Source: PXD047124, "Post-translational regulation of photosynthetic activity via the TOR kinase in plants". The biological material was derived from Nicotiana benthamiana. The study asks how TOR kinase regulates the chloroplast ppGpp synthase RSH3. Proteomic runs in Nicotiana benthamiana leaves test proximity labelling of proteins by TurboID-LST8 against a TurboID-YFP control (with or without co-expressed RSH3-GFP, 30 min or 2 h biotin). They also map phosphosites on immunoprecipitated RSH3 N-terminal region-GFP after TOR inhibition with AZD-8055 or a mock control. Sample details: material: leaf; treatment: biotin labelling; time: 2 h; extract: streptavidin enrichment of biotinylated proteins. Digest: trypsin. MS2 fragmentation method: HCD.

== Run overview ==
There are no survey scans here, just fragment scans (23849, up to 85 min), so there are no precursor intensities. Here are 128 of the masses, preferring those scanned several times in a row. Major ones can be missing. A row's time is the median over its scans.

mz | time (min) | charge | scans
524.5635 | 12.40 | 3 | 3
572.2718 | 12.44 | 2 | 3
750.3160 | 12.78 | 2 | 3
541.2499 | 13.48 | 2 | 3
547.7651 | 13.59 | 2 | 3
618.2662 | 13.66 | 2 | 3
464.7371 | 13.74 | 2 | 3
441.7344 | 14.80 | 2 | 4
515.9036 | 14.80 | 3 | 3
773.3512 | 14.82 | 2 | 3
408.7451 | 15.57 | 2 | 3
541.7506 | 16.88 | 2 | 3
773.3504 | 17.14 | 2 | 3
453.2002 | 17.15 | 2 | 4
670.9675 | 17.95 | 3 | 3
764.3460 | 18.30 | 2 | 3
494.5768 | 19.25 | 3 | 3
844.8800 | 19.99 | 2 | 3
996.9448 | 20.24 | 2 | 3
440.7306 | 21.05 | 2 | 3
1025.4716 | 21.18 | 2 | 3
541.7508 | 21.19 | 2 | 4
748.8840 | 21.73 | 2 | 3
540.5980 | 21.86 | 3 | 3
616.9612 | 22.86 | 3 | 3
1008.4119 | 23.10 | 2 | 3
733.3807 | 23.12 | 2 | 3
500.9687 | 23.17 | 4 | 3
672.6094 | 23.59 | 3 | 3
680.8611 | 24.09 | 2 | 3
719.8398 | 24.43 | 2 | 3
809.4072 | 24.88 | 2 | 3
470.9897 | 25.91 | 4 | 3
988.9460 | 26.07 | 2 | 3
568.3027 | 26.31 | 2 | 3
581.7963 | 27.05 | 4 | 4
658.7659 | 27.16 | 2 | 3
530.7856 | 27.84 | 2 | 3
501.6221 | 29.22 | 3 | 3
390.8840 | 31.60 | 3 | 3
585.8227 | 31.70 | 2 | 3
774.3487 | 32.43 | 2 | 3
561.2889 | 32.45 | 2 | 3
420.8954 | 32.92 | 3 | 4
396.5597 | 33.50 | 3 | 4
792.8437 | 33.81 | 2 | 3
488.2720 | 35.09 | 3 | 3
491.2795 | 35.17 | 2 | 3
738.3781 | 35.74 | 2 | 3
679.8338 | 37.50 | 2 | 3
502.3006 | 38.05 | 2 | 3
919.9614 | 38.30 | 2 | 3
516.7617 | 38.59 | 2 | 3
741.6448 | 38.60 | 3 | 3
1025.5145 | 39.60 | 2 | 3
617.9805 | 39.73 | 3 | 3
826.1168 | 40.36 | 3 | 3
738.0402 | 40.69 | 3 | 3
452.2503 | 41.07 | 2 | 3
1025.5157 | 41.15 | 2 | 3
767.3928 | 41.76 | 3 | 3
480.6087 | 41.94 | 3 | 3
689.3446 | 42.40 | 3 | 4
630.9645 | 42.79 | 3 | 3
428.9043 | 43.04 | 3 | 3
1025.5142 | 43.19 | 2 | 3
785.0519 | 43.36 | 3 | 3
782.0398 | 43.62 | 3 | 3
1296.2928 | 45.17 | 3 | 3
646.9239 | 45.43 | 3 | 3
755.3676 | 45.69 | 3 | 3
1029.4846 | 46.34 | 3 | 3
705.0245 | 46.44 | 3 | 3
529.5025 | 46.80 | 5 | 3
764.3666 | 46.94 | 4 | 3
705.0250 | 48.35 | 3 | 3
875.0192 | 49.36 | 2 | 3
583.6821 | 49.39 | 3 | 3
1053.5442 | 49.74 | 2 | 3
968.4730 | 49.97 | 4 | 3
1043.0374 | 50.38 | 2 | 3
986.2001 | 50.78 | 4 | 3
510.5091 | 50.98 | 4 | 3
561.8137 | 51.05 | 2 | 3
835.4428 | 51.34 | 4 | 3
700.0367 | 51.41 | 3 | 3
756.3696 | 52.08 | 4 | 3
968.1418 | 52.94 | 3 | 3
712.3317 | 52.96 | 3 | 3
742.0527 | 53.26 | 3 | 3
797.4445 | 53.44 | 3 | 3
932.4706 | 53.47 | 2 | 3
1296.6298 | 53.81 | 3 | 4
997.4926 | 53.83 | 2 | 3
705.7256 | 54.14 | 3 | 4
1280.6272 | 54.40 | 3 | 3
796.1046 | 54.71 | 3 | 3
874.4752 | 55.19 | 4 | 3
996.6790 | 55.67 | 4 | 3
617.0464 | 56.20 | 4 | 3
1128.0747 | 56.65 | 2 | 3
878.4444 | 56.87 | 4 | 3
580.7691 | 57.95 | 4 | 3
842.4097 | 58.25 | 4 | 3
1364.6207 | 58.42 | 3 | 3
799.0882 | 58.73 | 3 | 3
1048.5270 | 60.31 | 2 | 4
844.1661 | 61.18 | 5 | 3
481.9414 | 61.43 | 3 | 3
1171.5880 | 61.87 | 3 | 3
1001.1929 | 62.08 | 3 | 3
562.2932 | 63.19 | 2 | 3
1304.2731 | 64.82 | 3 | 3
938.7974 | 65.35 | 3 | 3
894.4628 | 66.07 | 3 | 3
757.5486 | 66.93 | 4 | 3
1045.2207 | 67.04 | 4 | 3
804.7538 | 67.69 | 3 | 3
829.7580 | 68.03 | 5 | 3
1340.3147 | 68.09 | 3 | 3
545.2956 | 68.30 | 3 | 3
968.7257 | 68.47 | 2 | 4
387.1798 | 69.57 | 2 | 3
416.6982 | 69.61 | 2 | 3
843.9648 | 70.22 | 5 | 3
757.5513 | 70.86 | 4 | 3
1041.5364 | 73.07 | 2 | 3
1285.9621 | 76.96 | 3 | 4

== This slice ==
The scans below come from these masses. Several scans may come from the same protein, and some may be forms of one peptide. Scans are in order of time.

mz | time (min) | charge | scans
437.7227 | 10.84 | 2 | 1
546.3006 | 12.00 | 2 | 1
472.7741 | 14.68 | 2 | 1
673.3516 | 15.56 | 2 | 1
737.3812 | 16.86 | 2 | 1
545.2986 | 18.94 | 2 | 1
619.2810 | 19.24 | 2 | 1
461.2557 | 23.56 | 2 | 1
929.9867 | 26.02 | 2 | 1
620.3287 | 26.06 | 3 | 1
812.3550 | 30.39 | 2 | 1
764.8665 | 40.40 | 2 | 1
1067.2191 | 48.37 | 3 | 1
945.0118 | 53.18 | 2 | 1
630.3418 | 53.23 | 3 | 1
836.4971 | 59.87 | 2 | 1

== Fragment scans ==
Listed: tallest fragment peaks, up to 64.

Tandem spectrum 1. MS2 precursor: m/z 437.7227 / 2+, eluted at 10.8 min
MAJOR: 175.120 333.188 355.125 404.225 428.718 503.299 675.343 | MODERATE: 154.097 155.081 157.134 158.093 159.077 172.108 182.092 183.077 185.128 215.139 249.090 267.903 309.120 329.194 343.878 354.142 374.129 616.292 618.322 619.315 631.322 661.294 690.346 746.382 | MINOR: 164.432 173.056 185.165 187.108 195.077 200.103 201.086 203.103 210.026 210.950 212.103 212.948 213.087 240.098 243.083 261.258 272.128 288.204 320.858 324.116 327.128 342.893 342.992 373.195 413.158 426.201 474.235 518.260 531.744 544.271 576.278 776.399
Peptide matches:
  QAGDVAGTR	99%
Assigned peaks: 158.093 = y1-NH3, 159.077 = GT internal, 172.108 = a2, 173.056 = GD internal, 175.120 = y1, 182.092 = b2-H2O, 183.077 = b2-NH3, 200.103 = b2, 240.098 = b3-NH3, 333.188 = y3, 354.142 = b4-H2O, 355.125 = b4-NH3, 404.225 = y4, 428.718 = p-H2O^2+, 503.299 = y5, 618.322 = y6, 675.343 = y7, 746.382 = y8

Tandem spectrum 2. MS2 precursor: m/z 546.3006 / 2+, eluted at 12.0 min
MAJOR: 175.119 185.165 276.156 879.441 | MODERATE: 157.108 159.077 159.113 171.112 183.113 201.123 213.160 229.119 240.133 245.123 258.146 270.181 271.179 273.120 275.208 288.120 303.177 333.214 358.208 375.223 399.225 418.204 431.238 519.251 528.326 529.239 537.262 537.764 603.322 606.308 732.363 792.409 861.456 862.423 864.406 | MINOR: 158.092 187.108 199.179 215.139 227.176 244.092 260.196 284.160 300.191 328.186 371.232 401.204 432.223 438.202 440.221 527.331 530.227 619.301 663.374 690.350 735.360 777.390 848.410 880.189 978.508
Peptide matches:
  IVSSVTDDKK	99%
Assigned peaks: 185.165 = a2, 213.160 = b2, 275.208 = y2, 300.191 = b3, 440.221 = y8^2+, 606.308 = y5, 792.409 = y7, 879.441 = y8, 978.508 = y9

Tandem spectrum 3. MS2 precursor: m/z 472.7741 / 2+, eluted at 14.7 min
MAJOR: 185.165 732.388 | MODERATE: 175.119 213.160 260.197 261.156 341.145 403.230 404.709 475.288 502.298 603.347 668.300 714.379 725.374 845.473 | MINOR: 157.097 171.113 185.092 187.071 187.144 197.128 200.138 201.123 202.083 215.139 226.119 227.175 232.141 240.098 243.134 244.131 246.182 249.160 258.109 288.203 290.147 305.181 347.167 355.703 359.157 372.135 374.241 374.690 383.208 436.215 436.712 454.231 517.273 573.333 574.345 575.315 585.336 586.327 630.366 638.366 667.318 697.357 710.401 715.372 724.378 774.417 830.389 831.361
Peptide matches:
  VIEQTLNK	99%
Assigned peaks: 185.165 = a2, 187.144 = TL-CO internal, 197.128 = TL-H2O internal, 213.160 = b2, 215.139 = TL internal, 240.098 = EQ-H2O internal, 243.134 = IE internal, 244.131 = y2-NH3, 258.109 = EQ internal, 261.156 = y2, 341.145 = EQT-H2O internal, 359.157 = EQT internal, 374.241 = y3, 475.288 = y4, 585.336 = y5-H2O, 603.347 = y5, 714.379 = y6-H2O, 732.388 = y6, 845.473 = y7

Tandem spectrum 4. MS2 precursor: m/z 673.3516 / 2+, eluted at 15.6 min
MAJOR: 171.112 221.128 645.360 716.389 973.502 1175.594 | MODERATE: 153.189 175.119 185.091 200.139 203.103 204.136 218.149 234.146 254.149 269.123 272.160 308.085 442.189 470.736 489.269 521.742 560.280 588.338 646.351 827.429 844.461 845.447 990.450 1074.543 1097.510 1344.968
Peptide matches:
  VATTEQAGVEAAAK	99%
Assigned peaks: 171.112 = b2, 185.091 = TT-H2O internal, 200.139 = y2-H2O, 203.103 = TT internal, 218.149 = y2, 254.149 = b3-H2O, 272.160 = b3, 489.269 = y5, 588.338 = y6, 645.360 = y7, 716.389 = y8, 827.429 = y9-NH3, 844.461 = y9, 973.502 = y10, 1074.543 = y11, 1175.594 = y12

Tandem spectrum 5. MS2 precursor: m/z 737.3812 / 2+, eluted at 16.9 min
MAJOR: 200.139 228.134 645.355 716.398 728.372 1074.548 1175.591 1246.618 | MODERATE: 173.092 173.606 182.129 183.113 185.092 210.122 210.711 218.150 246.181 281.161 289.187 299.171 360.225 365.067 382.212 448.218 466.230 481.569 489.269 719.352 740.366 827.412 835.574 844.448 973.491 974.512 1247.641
Against scan 4, the neutral mass is about 128.06 Da heavier. Recurring here: that scan's y2, y5, y7, y8, y9, y10, y11 and y12. Shifted by that mass: scan 4's b2 to 299.171 (b3 here).
Peptide matches:
  QVATTEQAGVEAAAK	99%
Assigned peaks: 173.092 = AT internal, 200.139 = a2, 210.122 = b2-H2O, 218.150 = y2, 228.134 = b2, 281.161 = b3-H2O, 289.187 = y3, 299.171 = b3, 360.225 = y4, 382.212 = b4-H2O, 489.269 = y5, 645.355 = y7, 716.398 = y8, 728.372 = p-H2O^2+, 740.366 = b7-H2O, 827.412 = y9-NH3, 844.448 = y9, 973.491 = y10, 1074.548 = y11, 1175.591 = y12, 1246.618 = y13

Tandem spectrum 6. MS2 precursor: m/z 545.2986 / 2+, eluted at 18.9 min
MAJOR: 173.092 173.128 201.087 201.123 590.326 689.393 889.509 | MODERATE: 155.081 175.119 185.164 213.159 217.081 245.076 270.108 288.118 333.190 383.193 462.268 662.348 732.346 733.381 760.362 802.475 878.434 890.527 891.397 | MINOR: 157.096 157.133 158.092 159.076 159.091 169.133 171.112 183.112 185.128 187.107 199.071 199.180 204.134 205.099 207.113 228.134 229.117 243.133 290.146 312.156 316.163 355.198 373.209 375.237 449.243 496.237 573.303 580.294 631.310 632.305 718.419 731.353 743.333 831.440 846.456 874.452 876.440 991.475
Peptide matches:
  AESIVQSTVR	99%
Assigned peaks: 158.092 = y1-NH3, 173.092 = a2, 173.128 = SI-CO internal, 175.119 = y1, 183.112 = SI-H2O internal, 185.164 = IV-CO internal, 199.071 = ES-H2O internal, 201.087 = b2, 201.123 = SI internal, 213.159 = IV internal, 217.081 = ES internal, 228.134 = VQ internal, 270.108 = b3-H2O, 288.118 = b3, 375.237 = y3, 383.193 = b4-H2O, 462.268 = y4, 573.303 = y5-NH3, 590.326 = y5, 689.393 = y6, 802.475 = y7, 889.509 = y8

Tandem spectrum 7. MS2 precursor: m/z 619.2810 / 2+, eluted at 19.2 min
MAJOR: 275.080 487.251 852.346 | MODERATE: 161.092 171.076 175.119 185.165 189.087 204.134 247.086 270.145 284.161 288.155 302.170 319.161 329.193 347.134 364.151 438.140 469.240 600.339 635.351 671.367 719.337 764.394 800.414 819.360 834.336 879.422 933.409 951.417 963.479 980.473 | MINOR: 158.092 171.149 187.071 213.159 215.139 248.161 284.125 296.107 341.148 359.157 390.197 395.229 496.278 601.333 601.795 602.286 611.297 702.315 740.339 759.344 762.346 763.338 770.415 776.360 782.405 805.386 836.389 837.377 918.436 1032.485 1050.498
Peptide matches:
  NC[Carbamidomethyl]YEALPAN[Deamidated]GK	99%
Assigned peaks: 204.134 = y2, 247.086 = a2, 275.080 = b2, 284.125 = PAN[Deamidated] internal, 319.161 = y3, 341.148 = PAN[Deamidated]G internal, 364.151 = YEA internal, 390.197 = y4, 438.140 = b3, 487.251 = y5, 600.339 = y6, 671.367 = y7, 782.405 = y8-H2O, 800.414 = y8, 963.479 = y9

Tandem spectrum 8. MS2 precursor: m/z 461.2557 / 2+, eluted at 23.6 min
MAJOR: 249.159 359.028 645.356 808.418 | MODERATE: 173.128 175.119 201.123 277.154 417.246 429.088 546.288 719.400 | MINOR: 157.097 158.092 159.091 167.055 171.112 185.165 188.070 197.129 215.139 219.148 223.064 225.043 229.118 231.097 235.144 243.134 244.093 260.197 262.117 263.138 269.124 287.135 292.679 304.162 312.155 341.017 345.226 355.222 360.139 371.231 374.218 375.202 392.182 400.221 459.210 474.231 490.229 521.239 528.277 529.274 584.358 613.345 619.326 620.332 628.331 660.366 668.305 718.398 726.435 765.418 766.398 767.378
Peptide matches:
  IYVEIER	99%
Assigned peaks: 158.092 = y1-NH3, 175.119 = y1, 201.123 = VE-CO internal, 215.139 = EI-CO internal, 229.118 = VE internal, 235.144 = YV-CO internal, 243.134 = EI internal, 249.159 = a2, 263.138 = YV internal, 277.154 = b2, 287.135 = y2-NH3, 304.162 = y2, 392.182 = YVE internal, 400.221 = y3-NH3, 417.246 = y3, 528.277 = y4-H2O, 546.288 = y4, 628.331 = y5-NH3, 645.356 = y5, 808.418 = y6

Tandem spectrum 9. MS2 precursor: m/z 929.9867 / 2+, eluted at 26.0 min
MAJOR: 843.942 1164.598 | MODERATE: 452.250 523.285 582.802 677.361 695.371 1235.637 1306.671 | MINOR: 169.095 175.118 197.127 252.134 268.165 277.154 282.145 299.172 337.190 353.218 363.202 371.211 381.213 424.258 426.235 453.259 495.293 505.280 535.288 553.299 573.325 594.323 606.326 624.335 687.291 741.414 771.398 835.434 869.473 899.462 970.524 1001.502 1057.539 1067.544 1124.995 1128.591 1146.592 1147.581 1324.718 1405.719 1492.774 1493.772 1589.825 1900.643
Peptide matches:
  ATPPSVAAPPAGAPEVAAER	99%
Assigned peaks: 169.095 = AP internal, 175.118 = y1, 252.134 = b3-H2O, 282.145 = PPS internal, 381.213 = PPSV internal, 426.235 = PSVAA internal, 452.250 = PPSVA internal, 523.285 = PPSVAA internal, 535.288 = b6-H2O, 553.299 = b6, 582.802 = y12^2+, 606.326 = b7-H2O, 624.335 = b7, 677.361 = b8-H2O, 695.371 = b8, 771.398 = y7, 835.434 = y18-NH3^2+, 843.942 = y18^2+, 899.462 = y9, 1067.544 = y11, 1146.592 = y12-H2O, 1147.581 = y12-NH3, 1164.598 = y12, 1235.637 = y13, 1306.671 = y14, 1492.774 = y16, 1493.772 = y16 13C, 1589.825 = y17

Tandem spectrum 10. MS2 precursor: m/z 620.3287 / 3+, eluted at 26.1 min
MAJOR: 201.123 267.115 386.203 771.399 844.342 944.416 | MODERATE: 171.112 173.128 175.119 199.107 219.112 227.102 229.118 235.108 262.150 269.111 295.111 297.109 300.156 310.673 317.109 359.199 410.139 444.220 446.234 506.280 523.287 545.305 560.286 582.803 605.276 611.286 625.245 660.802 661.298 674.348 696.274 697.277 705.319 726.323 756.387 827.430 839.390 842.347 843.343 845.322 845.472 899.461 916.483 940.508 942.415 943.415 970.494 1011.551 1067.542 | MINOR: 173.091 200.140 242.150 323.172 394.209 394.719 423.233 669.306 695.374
The same neutral mass as scan 9, in a different charge state and at about the same time. Shared peaks include scan 9's b8, y1, y7, y9, y11 and y12^2+.
Peptide matches:
  ATPPSVAAPPAGAPEVAAER	99%
Assigned peaks: 173.091 = b2, 175.119 = y1, 242.150 = a3, 300.156 = EVA internal, 323.172 = PPAG internal, 386.203 = y7^2+, 394.209 = PPAGA internal, 446.234 = y4, 523.287 = PPSVAA internal, 545.305 = y5, 582.803 = y12^2+, 674.348 = y6, 695.374 = b8, 771.399 = y7, 899.461 = y9, 970.494 = y10, 1067.542 = y11

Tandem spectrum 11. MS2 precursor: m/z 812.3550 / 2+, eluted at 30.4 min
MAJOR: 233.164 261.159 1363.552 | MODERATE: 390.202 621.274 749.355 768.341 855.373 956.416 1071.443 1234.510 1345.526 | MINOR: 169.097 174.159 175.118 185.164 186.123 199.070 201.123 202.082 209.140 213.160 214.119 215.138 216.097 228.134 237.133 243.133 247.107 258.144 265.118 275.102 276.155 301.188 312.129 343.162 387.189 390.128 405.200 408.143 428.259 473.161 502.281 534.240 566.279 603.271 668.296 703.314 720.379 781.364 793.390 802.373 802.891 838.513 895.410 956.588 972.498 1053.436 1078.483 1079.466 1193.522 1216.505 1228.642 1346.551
Peptide matches:
  FIEYDTSFSEEEK	99%
Assigned peaks: 215.138 = IE-CO internal, 233.164 = a2, 243.133 = IE internal, 258.144 = y2-H2O, 261.159 = b2, 276.155 = y2, 387.189 = y3-H2O, 390.202 = b3, 405.200 = y3, 534.240 = y4, 621.274 = y5, 668.296 = b5, 768.341 = y6, 855.373 = y7, 956.416 = y8, 1053.436 = y9-H2O, 1071.443 = y9, 1216.505 = y10-H2O, 1234.510 = y10, 1363.552 = y11

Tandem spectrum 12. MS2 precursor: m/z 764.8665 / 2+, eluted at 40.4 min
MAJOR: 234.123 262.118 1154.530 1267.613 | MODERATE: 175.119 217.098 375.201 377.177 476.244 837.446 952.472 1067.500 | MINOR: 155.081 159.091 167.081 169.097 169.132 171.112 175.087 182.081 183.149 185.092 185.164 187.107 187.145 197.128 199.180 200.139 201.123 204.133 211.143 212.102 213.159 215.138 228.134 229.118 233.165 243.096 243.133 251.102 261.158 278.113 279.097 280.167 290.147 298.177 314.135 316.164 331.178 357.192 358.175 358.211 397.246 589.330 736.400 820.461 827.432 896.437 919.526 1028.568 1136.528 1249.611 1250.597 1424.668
Peptide matches:
  NFISDDTFLVSDR	99%
Assigned peaks: 169.097 = VS-H2O internal, 175.119 = y1, 185.164 = LV-CO internal, 187.107 = VS internal, 201.123 = IS internal, 213.159 = LV internal, 233.165 = FI-CO internal, 234.123 = a2, 261.158 = FI internal, 262.118 = b2, 290.147 = y2, 357.192 = b3-H2O, 358.175 = b3-NH3, 375.201 = b3, 377.177 = y3, 476.244 = y4, 589.330 = y5, 736.400 = y6, 837.446 = y7, 952.472 = y8, 1067.500 = y9, 1136.528 = y10-H2O, 1154.530 = y10, 1249.611 = y11-H2O, 1250.597 = y11-NH3, 1267.613 = y11

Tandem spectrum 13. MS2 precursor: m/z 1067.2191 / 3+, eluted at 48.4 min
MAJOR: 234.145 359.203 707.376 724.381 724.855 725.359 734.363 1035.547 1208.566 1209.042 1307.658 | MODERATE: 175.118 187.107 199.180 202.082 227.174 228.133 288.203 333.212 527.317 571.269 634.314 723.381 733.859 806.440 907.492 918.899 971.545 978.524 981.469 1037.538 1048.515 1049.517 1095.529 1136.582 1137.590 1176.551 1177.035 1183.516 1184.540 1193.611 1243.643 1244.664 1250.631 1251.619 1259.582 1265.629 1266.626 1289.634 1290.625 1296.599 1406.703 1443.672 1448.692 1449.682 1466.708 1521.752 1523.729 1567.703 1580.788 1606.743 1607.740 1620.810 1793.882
Peptide matches:
  ILEDYKGFEGLNSIVDVGGGTGATVNM[Oxidation]IVSK	90%
Assigned peaks: 187.107 = VS internal, 199.180 = a2, 202.082 = NS internal, 227.174 = b2, 228.133 = LN internal, 234.145 = y2, 333.212 = y3, 634.314 = b5, 707.376 = y6, 724.855 = b13-H2O^2+, 725.359 = b13-H2O^2+ 13C, 733.859 = b13^2+, 734.363 = b13^2+ 13C, 806.440 = y7, 907.492 = y8, 971.545 = y10-CH4SO, 978.524 = y9, 1035.547 = y10, 1095.529 = b9, 1136.582 = y11, 1137.590 = y11 13C, 1193.611 = y12, 1250.631 = y13, 1265.629 = b11, 1266.626 = b11 13C, 1289.634 = y14-H2O, 1290.625 = y14-NH3, 1307.658 = y14, 1448.692 = b13-H2O, 1449.682 = b13-NH3, 1466.708 = b13, 1521.752 = y16, 1620.810 = y17, 1793.882 = b16

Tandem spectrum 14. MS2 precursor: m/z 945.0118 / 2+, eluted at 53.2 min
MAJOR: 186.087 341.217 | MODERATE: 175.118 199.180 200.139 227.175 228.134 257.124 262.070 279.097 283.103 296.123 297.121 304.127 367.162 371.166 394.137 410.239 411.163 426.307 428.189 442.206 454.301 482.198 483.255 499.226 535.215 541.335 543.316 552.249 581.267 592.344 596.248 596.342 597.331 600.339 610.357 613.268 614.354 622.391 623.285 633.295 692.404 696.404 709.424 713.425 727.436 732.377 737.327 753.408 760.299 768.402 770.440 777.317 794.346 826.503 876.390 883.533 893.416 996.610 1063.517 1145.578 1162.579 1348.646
Peptide matches:
  IINISSVVGLVGNAGQANY	99%
Assigned peaks: 186.087 = NA internal, 199.180 = a2, 200.139 = IN-CO internal, 227.175 = b2, 228.134 = IN internal, 257.124 = AGQ internal, 279.097 = y2-NH3, 296.123 = y2, 341.217 = b3, 367.162 = y3, 371.166 = NAGQ internal, 426.307 = a4, 454.301 = b4, 535.215 = y5-NH3, 541.335 = b5, 552.249 = y5, 610.357 = b6-H2O, 623.285 = y6, 709.424 = b7-H2O, 727.436 = b7, 737.327 = y7, 777.317 = y8-NH3, 794.346 = y8, 826.503 = b8, 876.390 = y9-NH3, 883.533 = b9, 893.416 = y9, 996.610 = b10, 1063.517 = y11, 1145.578 = y12-NH3, 1162.579 = y12

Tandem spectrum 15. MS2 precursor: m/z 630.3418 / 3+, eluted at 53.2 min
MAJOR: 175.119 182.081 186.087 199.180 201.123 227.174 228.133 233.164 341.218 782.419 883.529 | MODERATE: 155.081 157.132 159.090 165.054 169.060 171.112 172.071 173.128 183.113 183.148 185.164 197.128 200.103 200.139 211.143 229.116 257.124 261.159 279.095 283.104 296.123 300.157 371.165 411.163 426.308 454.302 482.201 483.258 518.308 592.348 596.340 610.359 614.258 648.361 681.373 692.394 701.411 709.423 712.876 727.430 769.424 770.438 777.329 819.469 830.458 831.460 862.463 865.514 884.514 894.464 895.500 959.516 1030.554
Same neutral mass as scan 14, at another charge and at about the same time. Shared peaks include scan 14's b2, b3, b4, b7, b9 and y2.
Peptide matches:
  IINISSVVGLVGNAGQANY	90%
Assigned peaks: 182.081 = y1, 199.180 = a2, 227.174 = b2, 257.124 = AGQ internal, 279.095 = y2-NH3, 296.123 = y2, 341.218 = b3, 371.165 = NAGQ internal, 426.308 = a4, 454.302 = b4, 610.359 = b6-H2O, 709.423 = b7-H2O, 727.430 = b7, 865.514 = b9-H2O, 883.529 = b9

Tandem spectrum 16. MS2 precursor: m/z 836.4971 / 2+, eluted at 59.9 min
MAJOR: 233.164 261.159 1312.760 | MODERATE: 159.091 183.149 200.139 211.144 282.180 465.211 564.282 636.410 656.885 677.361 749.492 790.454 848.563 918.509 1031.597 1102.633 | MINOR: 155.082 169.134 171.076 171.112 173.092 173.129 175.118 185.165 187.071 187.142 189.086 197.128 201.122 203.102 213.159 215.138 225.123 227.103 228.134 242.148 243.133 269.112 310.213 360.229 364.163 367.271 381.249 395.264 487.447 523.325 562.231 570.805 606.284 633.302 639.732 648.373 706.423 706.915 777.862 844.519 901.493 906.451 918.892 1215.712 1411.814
Peptide matches:
  IFVPLALQLLVTC[Carbamidomethyl]GK	99%
Assigned peaks: 169.134 = VP-CO internal, 173.129 = VT-CO internal, 183.149 = PL-CO internal, 185.165 = LV-CO internal, 197.128 = VP internal, 201.122 = VT internal, 211.144 = PL internal, 213.159 = LV internal, 233.164 = a2, 242.148 = LQ internal, 261.159 = b2, 282.180 = PLA internal, 310.213 = VPL internal, 360.229 = b3, 364.163 = y3, 381.249 = VPLA internal, 395.264 = PLAL internal, 465.211 = y4, 523.325 = PLALQ internal, 564.282 = y5, 636.410 = PLALQL internal, 648.373 = y12-NH3^2+, 656.885 = y12^2+, 677.361 = y6, 706.423 = y13^2+, 790.454 = y7, 901.493 = y8-NH3, 918.509 = y8, 1031.597 = y9, 1102.633 = y10, 1215.712 = y11, 1312.760 = y12, 1411.814 = y13

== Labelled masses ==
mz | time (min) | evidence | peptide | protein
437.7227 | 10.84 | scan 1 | QAGDVAGTR | 26S proteasome non-ATPase regulatory subunit 12 homolog A-like (A0A1U7WUS5)
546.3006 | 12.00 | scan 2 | IVSSVTDDKK | peptidylprolyl isomerase (A0A1U7YWK1)
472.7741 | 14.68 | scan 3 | VIEQTLNK | accD
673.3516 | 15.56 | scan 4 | VATTEQAGVEAAAK | 3-oxoacyl-[acyl-carrier-protein] reductase (A0A1U7XIY3)
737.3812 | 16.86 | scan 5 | QVATTEQAGVEAAAK | 3-oxoacyl-[acyl-carrier-protein] reductase (A0A1U7XIY3)
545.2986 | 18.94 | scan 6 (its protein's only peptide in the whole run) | AESIVQSTVR | poxN1 (rests on one peptide)
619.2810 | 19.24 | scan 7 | NC[Carbamidomethyl]YEALPAN[Deamidated]GK | OMT I-b
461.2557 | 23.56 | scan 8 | IYVEIER | 26S proteasome non-ATPase regulatory subunit 12 homolog A-like (A0A1U7WUS5)
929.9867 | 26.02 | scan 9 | ATPPSVAAPPAGAPEVAAER | Ferredoxin--nitrite reductase, chloroplastic (A0A1S4AL04)
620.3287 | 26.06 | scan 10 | ATPPSVAAPPAGAPEVAAER | Ferredoxin--nitrite reductase, chloroplastic (A0A1S4AL04)
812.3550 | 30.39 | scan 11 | FIEYDTSFSEEEK | peptidylprolyl isomerase (A0A1U7YWK1)
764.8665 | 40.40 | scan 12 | NFISDDTFLVSDR | accD
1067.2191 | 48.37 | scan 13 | ILEDYKGFEGLNSIVDVGGGTGATVNM[Oxidation]IVSK | OMT I-b
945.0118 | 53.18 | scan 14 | IINISSVVGLVGNAGQANY | 3-oxoacyl-[acyl-carrier-protein] reductase (A0A1U7XIY3)
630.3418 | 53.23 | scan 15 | IINISSVVGLVGNAGQANY | 3-oxoacyl-[acyl-carrier-protein] reductase (A0A1U7XIY3)
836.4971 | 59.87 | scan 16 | IFVPLALQLLVTC[Carbamidomethyl]GK | Repetitive proline-rich cell wall protein 1 (A0A1U7Y3P3)

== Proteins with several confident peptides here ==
- Scans 1 and 8: 2 peptides of 26S proteasome non-ATPase regulatory subunit 12 homolog A-like (LOC104230021, A0A1U7WUS5, Nicotiana sylvestris). These scans cover residues 23-31 and 103-109 of its 442 residues.
- Scans 2 and 11: 2 peptides of peptidylprolyl isomerase (LOC104248557, A0A1U7YWK1, Nicotiana sylvestris). These scans cover residues 261-270 and 429-441 of its 573 residues.
- Scans 3 and 12: 2 peptides of Acetyl-coenzyme A carboxylase carboxyl transferase subunit beta, chloroplastic (accD, Q3C1J3, Nicotiana sylvestris). These scans cover residues 70-82 and 437-444 of its 495 residues.
- Scans 4, 5, 14 and 15: 3 peptides of 3-oxoacyl-[acyl-carrier-protein] reductase (LOC104239160, A0A1U7XIY3, Nicotiana sylvestris). These scans cover residues 63-77 and 212-230 of its 323 residues.
- Scans 7 and 13: 2 peptides of Catechol O-methyltransferase (OMT I-b, Q04065, Nicotiana tabacum). These scans cover residues 191-221 and 282-292 of its 364 residues.